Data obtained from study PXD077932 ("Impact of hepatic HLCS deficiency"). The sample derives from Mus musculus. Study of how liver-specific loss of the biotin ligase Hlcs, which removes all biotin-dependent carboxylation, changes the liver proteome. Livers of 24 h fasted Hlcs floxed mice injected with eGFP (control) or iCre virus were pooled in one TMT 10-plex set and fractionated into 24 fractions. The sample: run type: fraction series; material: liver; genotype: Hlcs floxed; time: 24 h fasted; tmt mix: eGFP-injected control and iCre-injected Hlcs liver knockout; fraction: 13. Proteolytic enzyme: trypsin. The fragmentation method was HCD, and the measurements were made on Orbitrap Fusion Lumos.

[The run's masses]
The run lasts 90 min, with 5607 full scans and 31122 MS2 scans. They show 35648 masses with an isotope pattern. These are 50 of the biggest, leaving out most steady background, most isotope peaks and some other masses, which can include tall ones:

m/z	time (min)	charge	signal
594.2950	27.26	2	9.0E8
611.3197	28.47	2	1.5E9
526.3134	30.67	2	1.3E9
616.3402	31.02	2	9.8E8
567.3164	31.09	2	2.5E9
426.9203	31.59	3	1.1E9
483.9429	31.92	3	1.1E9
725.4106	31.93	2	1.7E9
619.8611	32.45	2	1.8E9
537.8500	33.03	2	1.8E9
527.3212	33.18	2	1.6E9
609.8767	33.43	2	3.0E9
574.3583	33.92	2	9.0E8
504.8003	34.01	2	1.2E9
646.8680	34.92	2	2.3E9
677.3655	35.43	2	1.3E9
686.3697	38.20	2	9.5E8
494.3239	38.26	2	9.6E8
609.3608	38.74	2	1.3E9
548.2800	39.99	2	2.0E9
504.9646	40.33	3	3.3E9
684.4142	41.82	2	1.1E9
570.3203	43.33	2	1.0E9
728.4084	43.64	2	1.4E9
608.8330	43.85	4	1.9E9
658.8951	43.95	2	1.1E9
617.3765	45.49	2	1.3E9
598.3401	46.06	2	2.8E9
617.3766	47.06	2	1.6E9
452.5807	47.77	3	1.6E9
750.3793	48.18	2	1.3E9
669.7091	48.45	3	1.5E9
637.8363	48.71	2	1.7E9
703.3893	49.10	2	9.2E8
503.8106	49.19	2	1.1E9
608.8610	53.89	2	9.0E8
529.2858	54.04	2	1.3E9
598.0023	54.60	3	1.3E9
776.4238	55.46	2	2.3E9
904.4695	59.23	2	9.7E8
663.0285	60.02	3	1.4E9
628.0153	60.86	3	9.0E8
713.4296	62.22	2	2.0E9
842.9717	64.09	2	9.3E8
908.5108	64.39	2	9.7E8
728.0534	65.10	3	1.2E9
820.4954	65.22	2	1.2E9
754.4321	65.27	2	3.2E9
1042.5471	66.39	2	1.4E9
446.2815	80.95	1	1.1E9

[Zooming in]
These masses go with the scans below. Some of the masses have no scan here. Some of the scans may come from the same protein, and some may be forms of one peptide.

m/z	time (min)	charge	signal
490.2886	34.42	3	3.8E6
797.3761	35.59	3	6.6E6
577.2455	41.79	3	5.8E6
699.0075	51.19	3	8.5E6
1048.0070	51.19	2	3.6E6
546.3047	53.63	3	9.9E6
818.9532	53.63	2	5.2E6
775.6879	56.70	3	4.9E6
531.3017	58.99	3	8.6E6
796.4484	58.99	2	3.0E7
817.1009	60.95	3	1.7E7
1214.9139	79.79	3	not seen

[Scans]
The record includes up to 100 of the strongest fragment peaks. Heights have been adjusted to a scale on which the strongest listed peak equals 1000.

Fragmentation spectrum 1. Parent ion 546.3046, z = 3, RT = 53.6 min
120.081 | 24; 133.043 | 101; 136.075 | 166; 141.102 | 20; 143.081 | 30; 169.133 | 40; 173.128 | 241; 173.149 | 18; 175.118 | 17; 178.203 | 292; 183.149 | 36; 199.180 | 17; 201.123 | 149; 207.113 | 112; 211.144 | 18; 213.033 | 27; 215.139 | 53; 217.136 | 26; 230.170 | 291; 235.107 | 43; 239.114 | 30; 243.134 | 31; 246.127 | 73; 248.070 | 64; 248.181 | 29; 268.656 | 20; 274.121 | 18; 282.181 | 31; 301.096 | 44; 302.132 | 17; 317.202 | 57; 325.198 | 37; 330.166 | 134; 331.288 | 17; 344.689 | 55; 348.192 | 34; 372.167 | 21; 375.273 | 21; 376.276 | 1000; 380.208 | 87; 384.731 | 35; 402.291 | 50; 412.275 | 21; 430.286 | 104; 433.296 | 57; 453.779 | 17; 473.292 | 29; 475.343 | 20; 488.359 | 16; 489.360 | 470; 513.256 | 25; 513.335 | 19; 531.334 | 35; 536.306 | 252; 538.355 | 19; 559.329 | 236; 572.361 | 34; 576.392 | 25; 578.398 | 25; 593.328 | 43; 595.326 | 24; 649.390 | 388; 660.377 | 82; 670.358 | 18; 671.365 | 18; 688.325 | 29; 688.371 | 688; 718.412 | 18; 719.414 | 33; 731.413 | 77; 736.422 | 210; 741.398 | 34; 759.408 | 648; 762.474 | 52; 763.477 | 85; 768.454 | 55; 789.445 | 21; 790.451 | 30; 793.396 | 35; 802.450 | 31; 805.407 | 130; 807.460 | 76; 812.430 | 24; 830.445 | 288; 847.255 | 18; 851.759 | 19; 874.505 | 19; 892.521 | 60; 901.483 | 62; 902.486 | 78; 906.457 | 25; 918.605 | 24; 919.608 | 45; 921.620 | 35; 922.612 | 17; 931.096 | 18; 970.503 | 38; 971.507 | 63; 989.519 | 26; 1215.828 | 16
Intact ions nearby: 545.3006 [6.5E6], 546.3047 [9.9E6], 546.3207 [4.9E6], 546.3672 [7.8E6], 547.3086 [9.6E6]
Proposed sequence: (tmt)-SIEEAAASC(cam)IK(tmt) - 0.99
Source protein: Acetyl-coenzyme A thioesterase (Acot12, Q9DBK0)
Explained peaks:
376.276: y1
489.360: y2
649.390: y3
325.198: y3^2
736.422: y4
807.460: y5
317.202: b1
430.286: b2
559.329: b3
688.371: b4
759.408: b5
830.445: b6
901.483: b7
718.412: y4-18
789.445: y5-18
412.275: b2-18
670.358: b4-18
741.398: b5-18
812.430: b6-18
970.503: b8-18
402.291: a2
531.334: a3
660.377: a4
731.413: a5
802.450: a6
143.081: AA internal
215.139: IE-28 internal
243.134: IE internal
246.127: C(cam)I-28 internal
248.070: SC(cam) internal
274.121: C(cam)I internal
133.043: immonium C(cam)
230.170: cleaved tag

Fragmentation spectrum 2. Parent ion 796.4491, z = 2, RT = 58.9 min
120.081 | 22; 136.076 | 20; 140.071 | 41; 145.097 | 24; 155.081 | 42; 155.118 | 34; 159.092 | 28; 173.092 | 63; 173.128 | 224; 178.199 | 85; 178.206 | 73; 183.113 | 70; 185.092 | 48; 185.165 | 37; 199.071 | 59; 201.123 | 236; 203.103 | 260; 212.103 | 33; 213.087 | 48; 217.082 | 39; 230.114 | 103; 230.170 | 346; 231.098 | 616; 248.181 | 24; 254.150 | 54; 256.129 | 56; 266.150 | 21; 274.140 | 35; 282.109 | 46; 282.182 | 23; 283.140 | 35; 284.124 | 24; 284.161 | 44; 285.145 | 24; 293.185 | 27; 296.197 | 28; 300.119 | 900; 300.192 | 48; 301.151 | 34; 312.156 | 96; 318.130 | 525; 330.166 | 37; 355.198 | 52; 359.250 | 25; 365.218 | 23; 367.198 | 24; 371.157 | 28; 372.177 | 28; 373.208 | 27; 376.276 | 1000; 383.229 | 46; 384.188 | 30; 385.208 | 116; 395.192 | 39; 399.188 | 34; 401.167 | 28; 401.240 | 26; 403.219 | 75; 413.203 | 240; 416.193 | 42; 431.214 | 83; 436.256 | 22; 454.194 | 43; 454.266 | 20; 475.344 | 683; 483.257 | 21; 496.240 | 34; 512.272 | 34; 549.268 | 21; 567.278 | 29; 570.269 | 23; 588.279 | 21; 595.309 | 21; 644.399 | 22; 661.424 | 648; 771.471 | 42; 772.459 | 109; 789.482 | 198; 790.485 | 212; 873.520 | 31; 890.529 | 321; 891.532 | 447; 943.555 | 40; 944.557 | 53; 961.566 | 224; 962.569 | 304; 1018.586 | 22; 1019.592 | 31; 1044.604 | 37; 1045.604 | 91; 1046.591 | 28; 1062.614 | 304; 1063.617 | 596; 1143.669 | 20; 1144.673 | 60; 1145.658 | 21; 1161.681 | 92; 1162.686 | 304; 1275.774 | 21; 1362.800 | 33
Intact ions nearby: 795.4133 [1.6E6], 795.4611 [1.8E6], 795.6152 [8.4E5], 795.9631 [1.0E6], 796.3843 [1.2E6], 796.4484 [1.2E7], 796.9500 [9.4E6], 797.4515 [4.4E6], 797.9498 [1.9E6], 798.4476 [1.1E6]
Proposed sequence: TESIVTATQWVK(tmt) - 0.99
Source protein: Retinol dehydrogenase 16 (Rdh16, O54909)
Explained peaks:
376.276: y1
475.344: y2
661.424: y3
789.482: y4
890.529: y5
961.566: y6
1062.614: y7
1161.681: y8
231.098: b2
318.130: b3
431.214: b4
359.250: y1-17
644.399: y3-17
771.471: y4-18
772.459: y4-17
943.555: y6-18
1044.604: y7-18
1143.669: y8-18
213.087: b2-18
300.119: b3-18
413.203: b4-18
512.272: b5-18
203.103: a2
403.219: a4
145.097: TA-28 internal
155.081: TA-18 internal
173.092: TA internal
173.128: SI-28 internal
183.113: SI-18 internal
199.071: ES-18 internal
201.123: SI internal
212.103: TQ-18 internal
217.082: ES internal
230.114: TQ internal
256.129: TAT-18 internal
274.140: TAT internal
282.182: SIV-18 internal
283.140: ATQ-18 internal
300.192: SIV internal
301.151: ATQ internal
312.156: ESI-18 internal
330.166: ESI internal
373.208: VTAT internal
401.240: SIVT internal
416.193: TQW internal
159.092: immonium W
230.170: cleaved tag

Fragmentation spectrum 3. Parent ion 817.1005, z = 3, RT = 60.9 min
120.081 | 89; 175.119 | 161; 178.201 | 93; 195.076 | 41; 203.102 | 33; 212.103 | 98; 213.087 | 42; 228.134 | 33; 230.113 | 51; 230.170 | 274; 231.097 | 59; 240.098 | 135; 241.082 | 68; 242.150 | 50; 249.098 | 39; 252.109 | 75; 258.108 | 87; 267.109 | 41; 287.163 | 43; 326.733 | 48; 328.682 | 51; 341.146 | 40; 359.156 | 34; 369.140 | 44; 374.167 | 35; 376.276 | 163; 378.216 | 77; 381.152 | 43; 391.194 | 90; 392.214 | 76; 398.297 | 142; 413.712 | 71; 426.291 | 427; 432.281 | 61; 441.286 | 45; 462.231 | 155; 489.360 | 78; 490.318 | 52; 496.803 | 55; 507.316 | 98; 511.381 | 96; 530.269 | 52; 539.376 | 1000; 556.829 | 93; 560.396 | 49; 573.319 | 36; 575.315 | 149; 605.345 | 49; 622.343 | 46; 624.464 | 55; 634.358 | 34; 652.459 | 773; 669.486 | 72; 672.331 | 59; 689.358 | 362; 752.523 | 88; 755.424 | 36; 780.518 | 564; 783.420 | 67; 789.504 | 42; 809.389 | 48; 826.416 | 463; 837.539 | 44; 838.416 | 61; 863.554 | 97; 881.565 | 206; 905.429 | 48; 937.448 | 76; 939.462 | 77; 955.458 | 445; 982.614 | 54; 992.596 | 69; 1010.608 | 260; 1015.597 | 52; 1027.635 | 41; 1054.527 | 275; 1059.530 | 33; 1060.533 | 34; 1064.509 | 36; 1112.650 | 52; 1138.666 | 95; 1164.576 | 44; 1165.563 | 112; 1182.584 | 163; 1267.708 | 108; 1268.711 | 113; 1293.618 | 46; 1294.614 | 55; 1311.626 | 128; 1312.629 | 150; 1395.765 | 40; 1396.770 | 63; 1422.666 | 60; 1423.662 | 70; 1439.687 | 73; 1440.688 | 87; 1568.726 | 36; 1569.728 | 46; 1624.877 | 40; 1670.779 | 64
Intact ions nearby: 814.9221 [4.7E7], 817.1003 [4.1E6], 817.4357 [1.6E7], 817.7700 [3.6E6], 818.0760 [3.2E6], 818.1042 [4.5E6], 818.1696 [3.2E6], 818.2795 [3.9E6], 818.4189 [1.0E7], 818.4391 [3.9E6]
Proposed sequence: (tmt)-PVLLQTEQEQVEHNLASER - 0.99
Source protein: Acetyl-coenzyme A thioesterase (Acot12, Q9DBK0)
Explained peaks:
175.119: y1
391.194: y3
462.231: y4
575.315: y5
689.358: y6
826.416: y7
413.712: y7^2
955.458: y8
1054.527: y9
1182.584: y10
1311.626: y11
1439.687: y12
1568.726: y13
426.291: b2
539.376: b3
652.459: b4
780.518: b5
881.565: b6
1010.608: b7
1138.666: b8
1267.708: b9
1395.765: b10
374.167: y3-17
672.331: y6-17
809.389: y7-17
937.448: y8-18
1164.576: y10-18
1165.563: y10-17
1293.618: y11-18
1422.666: y12-17
863.554: b6-18
992.596: b7-18
398.297: a2
511.381: a3
624.464: a4
752.523: a5
982.614: a7
203.102: TE-28 internal
212.103: QT-18 internal
213.087: TE-18 internal
228.134: QV internal
230.113: QT internal
231.097: TE internal
240.098: EQ-18 internal
242.150: LQ internal
249.098: EH-18 internal
252.109: HN internal
258.108: EQ internal
267.109: EH internal
341.146: QTE-18 internal
359.156: QTE internal
381.152: EHN internal
230.170: cleaved tag
1268.711: b9 iso1
1294.614: y11-18 iso1
1312.629: y11 iso1
1396.770: b10 iso1
1423.662: y12-17 iso1
1440.688: y12 iso1
1569.728: y13 iso1

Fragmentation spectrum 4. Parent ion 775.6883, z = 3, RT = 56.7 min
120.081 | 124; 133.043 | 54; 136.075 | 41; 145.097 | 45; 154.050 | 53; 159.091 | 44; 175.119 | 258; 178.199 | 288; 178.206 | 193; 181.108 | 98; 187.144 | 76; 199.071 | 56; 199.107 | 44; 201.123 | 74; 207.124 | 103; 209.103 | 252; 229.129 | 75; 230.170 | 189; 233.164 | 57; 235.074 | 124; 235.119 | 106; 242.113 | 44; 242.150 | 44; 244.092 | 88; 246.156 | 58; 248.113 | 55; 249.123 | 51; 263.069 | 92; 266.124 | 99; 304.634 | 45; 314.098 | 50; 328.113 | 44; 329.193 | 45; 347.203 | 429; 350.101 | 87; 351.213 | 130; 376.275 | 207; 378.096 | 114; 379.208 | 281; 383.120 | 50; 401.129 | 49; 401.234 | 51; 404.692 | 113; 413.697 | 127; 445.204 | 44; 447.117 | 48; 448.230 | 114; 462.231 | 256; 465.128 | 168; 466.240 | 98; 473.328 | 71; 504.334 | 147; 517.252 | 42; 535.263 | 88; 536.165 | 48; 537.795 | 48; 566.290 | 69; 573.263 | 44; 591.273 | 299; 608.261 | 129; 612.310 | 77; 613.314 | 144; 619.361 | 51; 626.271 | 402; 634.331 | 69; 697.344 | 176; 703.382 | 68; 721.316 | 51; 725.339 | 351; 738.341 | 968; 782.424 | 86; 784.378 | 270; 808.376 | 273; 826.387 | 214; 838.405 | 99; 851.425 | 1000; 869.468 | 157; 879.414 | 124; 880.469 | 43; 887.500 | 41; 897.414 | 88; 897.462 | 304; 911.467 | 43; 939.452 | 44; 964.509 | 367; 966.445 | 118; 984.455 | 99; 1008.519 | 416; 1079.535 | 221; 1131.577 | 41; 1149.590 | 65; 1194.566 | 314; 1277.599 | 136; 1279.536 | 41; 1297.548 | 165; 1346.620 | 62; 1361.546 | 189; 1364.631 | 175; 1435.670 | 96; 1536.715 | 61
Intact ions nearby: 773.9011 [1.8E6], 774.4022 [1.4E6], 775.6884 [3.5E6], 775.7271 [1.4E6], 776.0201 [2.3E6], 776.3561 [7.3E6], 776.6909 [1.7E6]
Proposed sequence: HAGISC(cam)VTASM(ox)DDILFEDTAR - 0.99
Source protein: Acetyl-coenzyme A thioesterase (Acot12, Q9DBK0)
Explained peaks:
175.119: y1
246.156: y2
347.203: y3
462.231: y4
591.273: y5
738.341: y6
851.425: y7
964.509: y8
1079.535: y9
1194.566: y10
209.103: b2
266.124: b3
379.208: b4
466.240: b5
626.271: b6
725.339: b7
826.387: b8
413.697: b8^2
984.455: b10
1361.546: b13
229.129: y2-17
329.193: y3-18
445.204: y4-17
573.263: y5-18
721.316: y6-17
1277.599: y11-64
1364.631: y12-64
1435.670: y13-64
1536.715: y14-64
248.113: b3-18
448.230: b5-18
608.261: b6-18
304.634: b6-18^2
808.376: b8-18
404.692: b8-18^2
879.414: b9-18
966.445: b10-18
1297.548: b13-64
181.108: a2
351.213: a4
697.344: a7
201.123: IS internal
235.074: SM(ox) internal
242.150: AGI internal
263.069: M(ox)D internal
350.101: SM(ox)D internal
378.096: M(ox)DD internal
465.128: SM(ox)DD internal
120.081: immonium F
133.043: immonium C(cam)

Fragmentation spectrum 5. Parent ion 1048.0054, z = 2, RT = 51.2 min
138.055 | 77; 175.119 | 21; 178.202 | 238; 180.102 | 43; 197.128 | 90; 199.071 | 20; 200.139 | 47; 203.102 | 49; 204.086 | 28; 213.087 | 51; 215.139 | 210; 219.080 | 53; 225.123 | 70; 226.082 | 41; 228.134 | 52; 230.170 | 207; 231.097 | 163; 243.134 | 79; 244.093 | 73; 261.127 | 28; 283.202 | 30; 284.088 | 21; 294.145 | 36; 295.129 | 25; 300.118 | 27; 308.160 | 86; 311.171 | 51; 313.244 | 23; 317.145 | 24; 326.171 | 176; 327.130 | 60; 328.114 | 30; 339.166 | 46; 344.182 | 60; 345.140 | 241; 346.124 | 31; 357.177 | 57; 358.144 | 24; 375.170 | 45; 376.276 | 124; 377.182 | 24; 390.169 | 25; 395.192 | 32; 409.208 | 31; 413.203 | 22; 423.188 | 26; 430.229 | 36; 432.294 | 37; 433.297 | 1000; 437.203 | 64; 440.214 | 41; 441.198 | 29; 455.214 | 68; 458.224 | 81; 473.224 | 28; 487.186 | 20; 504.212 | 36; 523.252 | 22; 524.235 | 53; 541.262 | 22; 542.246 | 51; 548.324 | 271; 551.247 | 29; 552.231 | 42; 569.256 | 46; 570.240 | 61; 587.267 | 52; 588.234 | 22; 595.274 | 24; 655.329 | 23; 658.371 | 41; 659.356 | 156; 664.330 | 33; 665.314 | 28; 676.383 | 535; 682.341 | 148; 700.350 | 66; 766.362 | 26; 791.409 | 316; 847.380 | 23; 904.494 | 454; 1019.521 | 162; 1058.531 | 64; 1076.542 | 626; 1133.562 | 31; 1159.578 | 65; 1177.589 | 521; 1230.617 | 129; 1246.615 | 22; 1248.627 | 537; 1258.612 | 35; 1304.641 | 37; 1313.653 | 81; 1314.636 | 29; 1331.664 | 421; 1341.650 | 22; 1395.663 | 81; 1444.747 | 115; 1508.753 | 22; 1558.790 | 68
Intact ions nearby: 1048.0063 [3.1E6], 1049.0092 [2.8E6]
Proposed sequence: EITENLM(ox)ATGDLDQDGK(tmt) - 0.99
Source protein: Plastin-2 (Lcp1, Q61233)
Explained peaks:
376.276: y1
433.297: y2
548.324: y3
676.383: y4
791.409: y5
904.494: y6
1019.521: y7
1076.542: y8
1177.589: y9
1248.627: y10
1395.663: y11
1508.753: y12
243.134: b2
344.182: b3
473.224: b4
587.267: b5
700.350: b6
847.380: b7
658.371: y4-18
659.356: y4-17
1058.531: y8-18
1159.578: y9-18
1230.617: y10-18
1331.664: y11-64
1444.747: y12-64
1558.790: y13-64
225.123: b2-18
326.171: b3-18
455.214: b4-18
569.256: b5-18
570.240: b5-17
682.341: b6-18
215.139: a2
200.139: NL-28 internal
203.102: TE-28 internal
213.087: TE-18 internal
219.080: M(ox)A internal
226.082: EN-18 internal
228.134: NL internal
231.097: TE internal
244.093: EN internal
261.127: LM(ox) internal
327.130: TEN-18 internal
339.166: ENL-18 internal
345.140: TEN internal
357.177: ENL internal
375.170: NLM(ox) internal
458.224: ITEN internal
504.212: ENLM(ox) internal
230.170: cleaved tag

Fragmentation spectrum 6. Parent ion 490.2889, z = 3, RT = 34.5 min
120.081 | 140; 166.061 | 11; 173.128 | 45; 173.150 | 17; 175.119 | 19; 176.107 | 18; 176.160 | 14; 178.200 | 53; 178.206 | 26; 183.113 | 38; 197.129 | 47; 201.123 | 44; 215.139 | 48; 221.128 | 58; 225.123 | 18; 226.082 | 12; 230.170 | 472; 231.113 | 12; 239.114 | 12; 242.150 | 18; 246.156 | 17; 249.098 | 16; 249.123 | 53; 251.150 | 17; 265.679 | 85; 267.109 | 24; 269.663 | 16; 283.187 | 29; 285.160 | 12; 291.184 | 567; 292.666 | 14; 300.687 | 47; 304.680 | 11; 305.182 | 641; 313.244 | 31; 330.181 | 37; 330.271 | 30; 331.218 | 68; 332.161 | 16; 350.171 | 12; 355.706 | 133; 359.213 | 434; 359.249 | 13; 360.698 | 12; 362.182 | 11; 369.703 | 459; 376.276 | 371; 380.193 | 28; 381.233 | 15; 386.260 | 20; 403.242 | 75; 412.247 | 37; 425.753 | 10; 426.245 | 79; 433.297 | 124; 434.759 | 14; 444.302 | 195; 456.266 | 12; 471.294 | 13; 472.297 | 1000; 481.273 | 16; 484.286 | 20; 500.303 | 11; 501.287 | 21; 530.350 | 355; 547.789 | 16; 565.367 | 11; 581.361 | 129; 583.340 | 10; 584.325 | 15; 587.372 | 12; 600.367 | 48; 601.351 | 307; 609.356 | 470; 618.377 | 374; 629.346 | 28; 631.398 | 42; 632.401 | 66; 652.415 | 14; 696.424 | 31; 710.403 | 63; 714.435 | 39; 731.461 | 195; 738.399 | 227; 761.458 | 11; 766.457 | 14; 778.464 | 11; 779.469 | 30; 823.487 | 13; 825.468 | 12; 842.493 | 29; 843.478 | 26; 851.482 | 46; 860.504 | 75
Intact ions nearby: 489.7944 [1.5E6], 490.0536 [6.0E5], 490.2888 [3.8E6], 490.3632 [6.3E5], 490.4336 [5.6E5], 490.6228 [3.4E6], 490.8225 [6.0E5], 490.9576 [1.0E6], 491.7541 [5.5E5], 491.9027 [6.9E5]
Proposed sequence: (tmt)-EIHELQNK(tmt) - 0.99
Source protein: Afadin (Afdn, Q9QZQ1)
Explained peaks:
376.276: y1
618.377: y3
731.461: y4
860.504: y5
359.213: b1
472.297: b2
609.356: b3
305.182: b3^2
738.399: b4
369.703: b4^2
851.482: b5
426.245: b5^2
359.249: y1-17
600.367: y3-18
601.351: y3-17
714.435: y4-17
842.493: y5-18
843.478: y5-17
360.698: b4-18^2
481.273: b6-18^2
331.218: a1
444.302: a2
581.361: a3
710.403: a4
823.487: a5
484.286: prec-18^3
239.114: HE-28 internal
242.150: LQ internal
249.098: HE-18 internal
251.150: IH internal
267.109: HE internal
362.182: IHE-18 internal
380.193: IHE internal
230.170: cleaved tag

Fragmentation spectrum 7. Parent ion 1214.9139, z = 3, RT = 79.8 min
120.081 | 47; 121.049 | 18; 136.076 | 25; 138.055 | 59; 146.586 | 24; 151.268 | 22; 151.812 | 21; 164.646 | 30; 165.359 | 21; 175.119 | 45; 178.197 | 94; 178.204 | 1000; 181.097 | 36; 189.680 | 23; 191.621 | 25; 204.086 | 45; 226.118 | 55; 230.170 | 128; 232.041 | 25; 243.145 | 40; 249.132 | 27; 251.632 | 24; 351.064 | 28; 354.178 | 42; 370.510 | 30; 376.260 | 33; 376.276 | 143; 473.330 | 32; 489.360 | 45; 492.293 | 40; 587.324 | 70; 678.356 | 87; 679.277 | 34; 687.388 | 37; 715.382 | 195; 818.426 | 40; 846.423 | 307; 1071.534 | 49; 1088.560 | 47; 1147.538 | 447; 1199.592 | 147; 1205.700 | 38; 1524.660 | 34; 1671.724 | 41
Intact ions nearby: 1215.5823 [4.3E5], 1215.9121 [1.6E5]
Proposed sequence: (tmt)-DIEQMPQQPTYVQALFDFDPQEDGELGFR - 0.90
Source protein: Growth factor receptor-bound protein 2 (Grb2, Q60631)
Explained peaks:
175.119: y1
492.293: y4
678.356: y6
1147.538: y10
1524.660: y13
1671.724: y14
587.324: b3
715.382: b4
846.423: b5
1071.534: b7
1199.592: b8
687.388: a4
818.426: a5
226.118: PQ internal
354.178: PQQ internal
120.081: immonium F
136.076: immonium Y
230.170: cleaved tag

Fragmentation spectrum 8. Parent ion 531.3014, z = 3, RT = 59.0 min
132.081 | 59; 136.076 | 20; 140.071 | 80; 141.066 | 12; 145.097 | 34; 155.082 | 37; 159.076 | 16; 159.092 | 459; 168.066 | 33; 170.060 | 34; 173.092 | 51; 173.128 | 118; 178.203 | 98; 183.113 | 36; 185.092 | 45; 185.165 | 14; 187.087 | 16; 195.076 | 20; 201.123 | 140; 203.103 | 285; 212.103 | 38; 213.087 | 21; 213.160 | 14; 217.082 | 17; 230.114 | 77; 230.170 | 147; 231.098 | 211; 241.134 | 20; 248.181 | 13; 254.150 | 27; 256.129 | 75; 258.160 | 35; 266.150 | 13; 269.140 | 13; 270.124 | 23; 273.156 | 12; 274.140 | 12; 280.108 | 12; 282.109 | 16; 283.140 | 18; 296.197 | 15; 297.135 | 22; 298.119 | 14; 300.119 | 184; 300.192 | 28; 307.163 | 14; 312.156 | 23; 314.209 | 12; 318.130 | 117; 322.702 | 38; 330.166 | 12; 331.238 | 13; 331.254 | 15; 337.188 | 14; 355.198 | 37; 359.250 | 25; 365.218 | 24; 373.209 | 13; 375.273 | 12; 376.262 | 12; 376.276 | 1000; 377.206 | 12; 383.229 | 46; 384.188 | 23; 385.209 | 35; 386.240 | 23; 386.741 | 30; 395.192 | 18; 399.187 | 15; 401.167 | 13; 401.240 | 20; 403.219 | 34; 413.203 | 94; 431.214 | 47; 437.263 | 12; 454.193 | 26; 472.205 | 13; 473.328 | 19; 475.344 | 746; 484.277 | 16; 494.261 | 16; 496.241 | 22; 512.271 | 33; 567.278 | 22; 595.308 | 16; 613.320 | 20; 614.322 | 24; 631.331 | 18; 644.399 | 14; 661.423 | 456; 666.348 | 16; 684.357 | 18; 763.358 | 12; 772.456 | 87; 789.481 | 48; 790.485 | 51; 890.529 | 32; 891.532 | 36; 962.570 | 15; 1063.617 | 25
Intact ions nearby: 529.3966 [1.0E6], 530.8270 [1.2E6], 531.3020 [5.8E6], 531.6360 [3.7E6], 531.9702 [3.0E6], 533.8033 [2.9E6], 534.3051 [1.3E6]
The same neutral mass as scan 2, in a different charge state and at about the same time. Shared peaks include that scan's b2, b3, b4, y1, y2, y3, y4 and y5.
Proposed sequence: TESIVTATQWVK(tmt) - 0.99
Source protein: Retinol dehydrogenase 16 (Rdh16, O54909)
Explained peaks:
376.276: y1
475.344: y2
661.423: y3
789.481: y4
890.529: y5
231.098: b2
318.130: b3
431.214: b4
631.331: b6
359.250: y1-17
644.399: y3-17
322.702: y3-17^2
772.456: y4-17
213.087: b2-18
300.119: b3-18
413.203: b4-18
512.271: b5-18
613.320: b6-18
684.357: b7-18
203.103: a2
403.219: a4
145.097: TA-28 internal
155.082: TA-18 internal
173.092: TA internal
173.128: SI-28 internal
183.113: SI-18 internal
185.165: IV-28 internal
201.123: SI internal
212.103: TQ-18 internal
213.160: IV internal
217.082: ES internal
230.114: TQ internal
256.129: TAT-18 internal
274.140: TAT internal
296.197: IVT-18 internal
300.192: SIV internal
312.156: ESI-18 internal
314.209: IVT internal
330.166: ESI internal
373.209: VTAT internal
401.240: SIVT internal
159.092: immonium W
230.170: cleaved tag
891.532: y5 iso1

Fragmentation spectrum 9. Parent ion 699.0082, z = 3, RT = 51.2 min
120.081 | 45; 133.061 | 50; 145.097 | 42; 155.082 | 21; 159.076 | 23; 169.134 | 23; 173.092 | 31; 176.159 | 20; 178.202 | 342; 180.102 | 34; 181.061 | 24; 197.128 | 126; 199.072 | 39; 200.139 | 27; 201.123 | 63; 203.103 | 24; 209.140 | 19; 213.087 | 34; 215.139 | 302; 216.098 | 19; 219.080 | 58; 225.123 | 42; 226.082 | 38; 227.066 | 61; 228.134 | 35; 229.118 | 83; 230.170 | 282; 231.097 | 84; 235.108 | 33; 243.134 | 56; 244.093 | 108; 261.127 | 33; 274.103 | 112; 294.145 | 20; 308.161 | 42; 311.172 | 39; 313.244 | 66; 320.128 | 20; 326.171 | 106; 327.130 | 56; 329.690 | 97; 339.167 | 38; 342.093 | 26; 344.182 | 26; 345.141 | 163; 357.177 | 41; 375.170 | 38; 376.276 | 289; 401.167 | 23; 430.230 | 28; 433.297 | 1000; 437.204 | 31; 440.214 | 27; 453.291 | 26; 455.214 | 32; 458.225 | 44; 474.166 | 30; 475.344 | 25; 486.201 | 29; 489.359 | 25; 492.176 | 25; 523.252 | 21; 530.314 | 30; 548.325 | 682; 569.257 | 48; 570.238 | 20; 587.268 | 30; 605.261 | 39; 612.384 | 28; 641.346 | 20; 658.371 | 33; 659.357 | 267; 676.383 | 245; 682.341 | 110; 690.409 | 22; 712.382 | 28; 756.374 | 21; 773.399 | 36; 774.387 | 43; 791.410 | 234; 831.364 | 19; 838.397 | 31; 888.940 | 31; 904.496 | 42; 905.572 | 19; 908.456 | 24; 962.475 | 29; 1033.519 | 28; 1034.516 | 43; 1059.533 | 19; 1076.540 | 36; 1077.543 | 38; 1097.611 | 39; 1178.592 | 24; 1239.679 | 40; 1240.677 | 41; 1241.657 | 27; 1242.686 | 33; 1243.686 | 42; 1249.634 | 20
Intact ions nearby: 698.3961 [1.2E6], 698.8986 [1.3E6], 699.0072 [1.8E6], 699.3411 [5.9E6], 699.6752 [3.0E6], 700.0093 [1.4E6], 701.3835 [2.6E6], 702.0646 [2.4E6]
The same neutral mass as scan 5, at another charge and at about the same time. Shared peaks include that scan's b5, y1, y2, y3, y4, y5, y6 and y8.
Proposed sequence: EITENLM(ox)ATGDLDQDGK(tmt) - 0.99
Source protein: Plastin-2 (Lcp1, Q61233)
Explained peaks:
376.276: y1
433.297: y2
548.325: y3
676.383: y4
791.410: y5
904.496: y6
1076.540: y8
243.134: b2
344.182: b3
587.268: b5
530.314: y3-18
658.371: y4-18
659.357: y4-17
329.690: y4-18^2
773.399: y5-18
774.387: y5-17
225.123: b2-18
326.171: b3-18
455.214: b4-18
569.257: b5-18
570.238: b5-17
682.341: b6-18
215.139: a2
145.097: AT-28 internal
155.082: AT-18 internal
159.076: TG internal
173.092: AT internal
200.139: NL-28 internal
201.123: DL-28 internal
203.103: TE-28 internal
213.087: TE-18 internal
216.098: EN-28 internal
219.080: M(ox)A internal
226.082: EN-18 internal
228.134: NL internal
229.118: DL internal
231.097: TE internal
244.093: EN internal
261.127: LM(ox) internal
274.103: TGD internal
320.128: M(ox)AT internal
327.130: TEN-18 internal
339.167: ENL-18 internal
345.141: TEN internal
357.177: ENL internal
375.170: NLM(ox) internal
401.167: GDLD internal
458.225: ITEN internal
230.170: cleaved tag
1077.543: y8 iso1

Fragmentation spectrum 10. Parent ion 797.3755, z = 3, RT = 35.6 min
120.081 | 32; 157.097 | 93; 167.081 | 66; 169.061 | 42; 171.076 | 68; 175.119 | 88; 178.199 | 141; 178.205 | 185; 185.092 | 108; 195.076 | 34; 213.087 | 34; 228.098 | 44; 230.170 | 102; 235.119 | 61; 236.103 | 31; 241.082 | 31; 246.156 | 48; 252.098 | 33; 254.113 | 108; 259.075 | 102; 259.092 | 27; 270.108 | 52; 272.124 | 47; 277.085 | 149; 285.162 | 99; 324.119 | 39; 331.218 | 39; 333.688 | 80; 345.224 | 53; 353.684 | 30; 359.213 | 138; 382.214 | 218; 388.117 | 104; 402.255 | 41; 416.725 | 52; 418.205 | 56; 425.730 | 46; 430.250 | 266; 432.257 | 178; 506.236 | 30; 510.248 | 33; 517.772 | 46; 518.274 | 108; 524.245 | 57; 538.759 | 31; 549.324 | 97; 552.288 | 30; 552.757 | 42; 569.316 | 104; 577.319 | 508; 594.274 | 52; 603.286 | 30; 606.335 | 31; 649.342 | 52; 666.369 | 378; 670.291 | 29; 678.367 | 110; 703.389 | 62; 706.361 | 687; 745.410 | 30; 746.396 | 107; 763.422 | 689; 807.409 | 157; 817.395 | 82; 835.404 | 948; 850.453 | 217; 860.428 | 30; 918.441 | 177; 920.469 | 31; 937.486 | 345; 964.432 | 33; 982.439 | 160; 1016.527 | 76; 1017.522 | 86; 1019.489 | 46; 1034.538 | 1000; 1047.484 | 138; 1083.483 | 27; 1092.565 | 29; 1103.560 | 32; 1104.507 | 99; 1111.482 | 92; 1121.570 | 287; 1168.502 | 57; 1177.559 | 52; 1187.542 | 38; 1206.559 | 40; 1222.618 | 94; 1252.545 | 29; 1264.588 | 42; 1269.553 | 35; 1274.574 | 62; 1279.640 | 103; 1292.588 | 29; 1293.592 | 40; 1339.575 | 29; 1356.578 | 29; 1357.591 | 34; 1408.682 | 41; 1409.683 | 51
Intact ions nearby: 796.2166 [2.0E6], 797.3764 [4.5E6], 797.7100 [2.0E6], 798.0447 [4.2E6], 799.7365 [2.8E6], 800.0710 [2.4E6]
Proposed sequence: (tmt)-EAFEEM(ox)EGTSPSSPPHSVAR - 0.99
Source protein: Tensin-1 (Tns1, E9Q0S6)
Explained peaks:
175.119: y1
246.156: y2
345.224: y3
432.257: y4
569.316: y5
285.162: y5^2
666.369: y6
333.688: y6^2
763.422: y7
382.214: y7^2
850.453: y8
425.730: y8^2
937.486: y9
1034.538: y10
517.772: y10^2
1121.570: y11
1222.618: y12
1279.640: y13
1408.682: y14
359.213: b1
430.250: b2
577.319: b3
706.361: b4
835.404: b5
982.439: b6
1111.482: b7
1168.502: b8
1269.553: b9
1356.578: b10
552.288: y5-17
649.342: y6-17
745.410: y7-18
746.396: y7-17
416.725: y8-18^2
1016.527: y10-18
1103.560: y11-18
817.395: b5-18
918.441: b6-64
964.432: b6-18
1047.484: b7-64
1104.507: b8-64
1292.588: b10-64
331.218: a1
402.255: a2
549.324: a3
678.367: a4
807.409: a5
1083.483: a7
157.097: SP-28 internal
167.081: SP-18 internal
185.092: SP internal
235.119: PH internal
241.082: EE-18 internal
254.113: SPS-18 internal
259.075: EM(ox)-18 internal
259.092: EE internal
272.124: SPS internal
277.085: EM(ox) internal
518.274: PPHSV internal
603.286: PSSPPH internal
120.081: immonium F
230.170: cleaved tag
1017.522: y10-18 iso1
1293.592: b10-64 iso1
1357.591: b10 iso1
1409.683: y14 iso1

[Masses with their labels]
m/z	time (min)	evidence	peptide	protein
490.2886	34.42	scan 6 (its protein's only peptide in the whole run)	(tmt)-EIHELQNK(tmt)	Afdn (rests on one peptide)
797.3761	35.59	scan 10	(tmt)-EAFEEM(ox)EGTSPSSPPHSVAR	Tns1
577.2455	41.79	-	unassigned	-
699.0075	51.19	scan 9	EITENLM(ox)ATGDLDQDGK(tmt)	Lcp1
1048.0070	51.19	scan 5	EITENLM(ox)ATGDLDQDGK(tmt)	Lcp1
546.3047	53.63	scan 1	(tmt)-SIEEAAASC(cam)IK(tmt)	Acot12
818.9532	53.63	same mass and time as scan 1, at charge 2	(tmt)-SIEEAAASC(cam)IK(tmt)	Acot12
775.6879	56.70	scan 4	HAGISC(cam)VTASM(ox)DDILFEDTAR	Acot12
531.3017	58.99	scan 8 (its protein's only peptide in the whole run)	TESIVTATQWVK(tmt)	Rdh16 (rests on one peptide)
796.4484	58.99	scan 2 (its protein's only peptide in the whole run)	TESIVTATQWVK(tmt)	Rdh16 (rests on one peptide)
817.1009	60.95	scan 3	(tmt)-PVLLQTEQEQVEHNLASER	Acot12
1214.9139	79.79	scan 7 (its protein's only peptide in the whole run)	(tmt)-DIEQMPQQPTYVQALFDFDPQEDGELGFR	Grb2 (rests on one peptide)

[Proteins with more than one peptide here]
- Scans 1, 3 and 4: 3 peptides of Acetyl-coenzyme A thioesterase (Acot12, Q9DBK0). These scans cover residues 47-67, 126-144 and 532-542 of its 556 residues.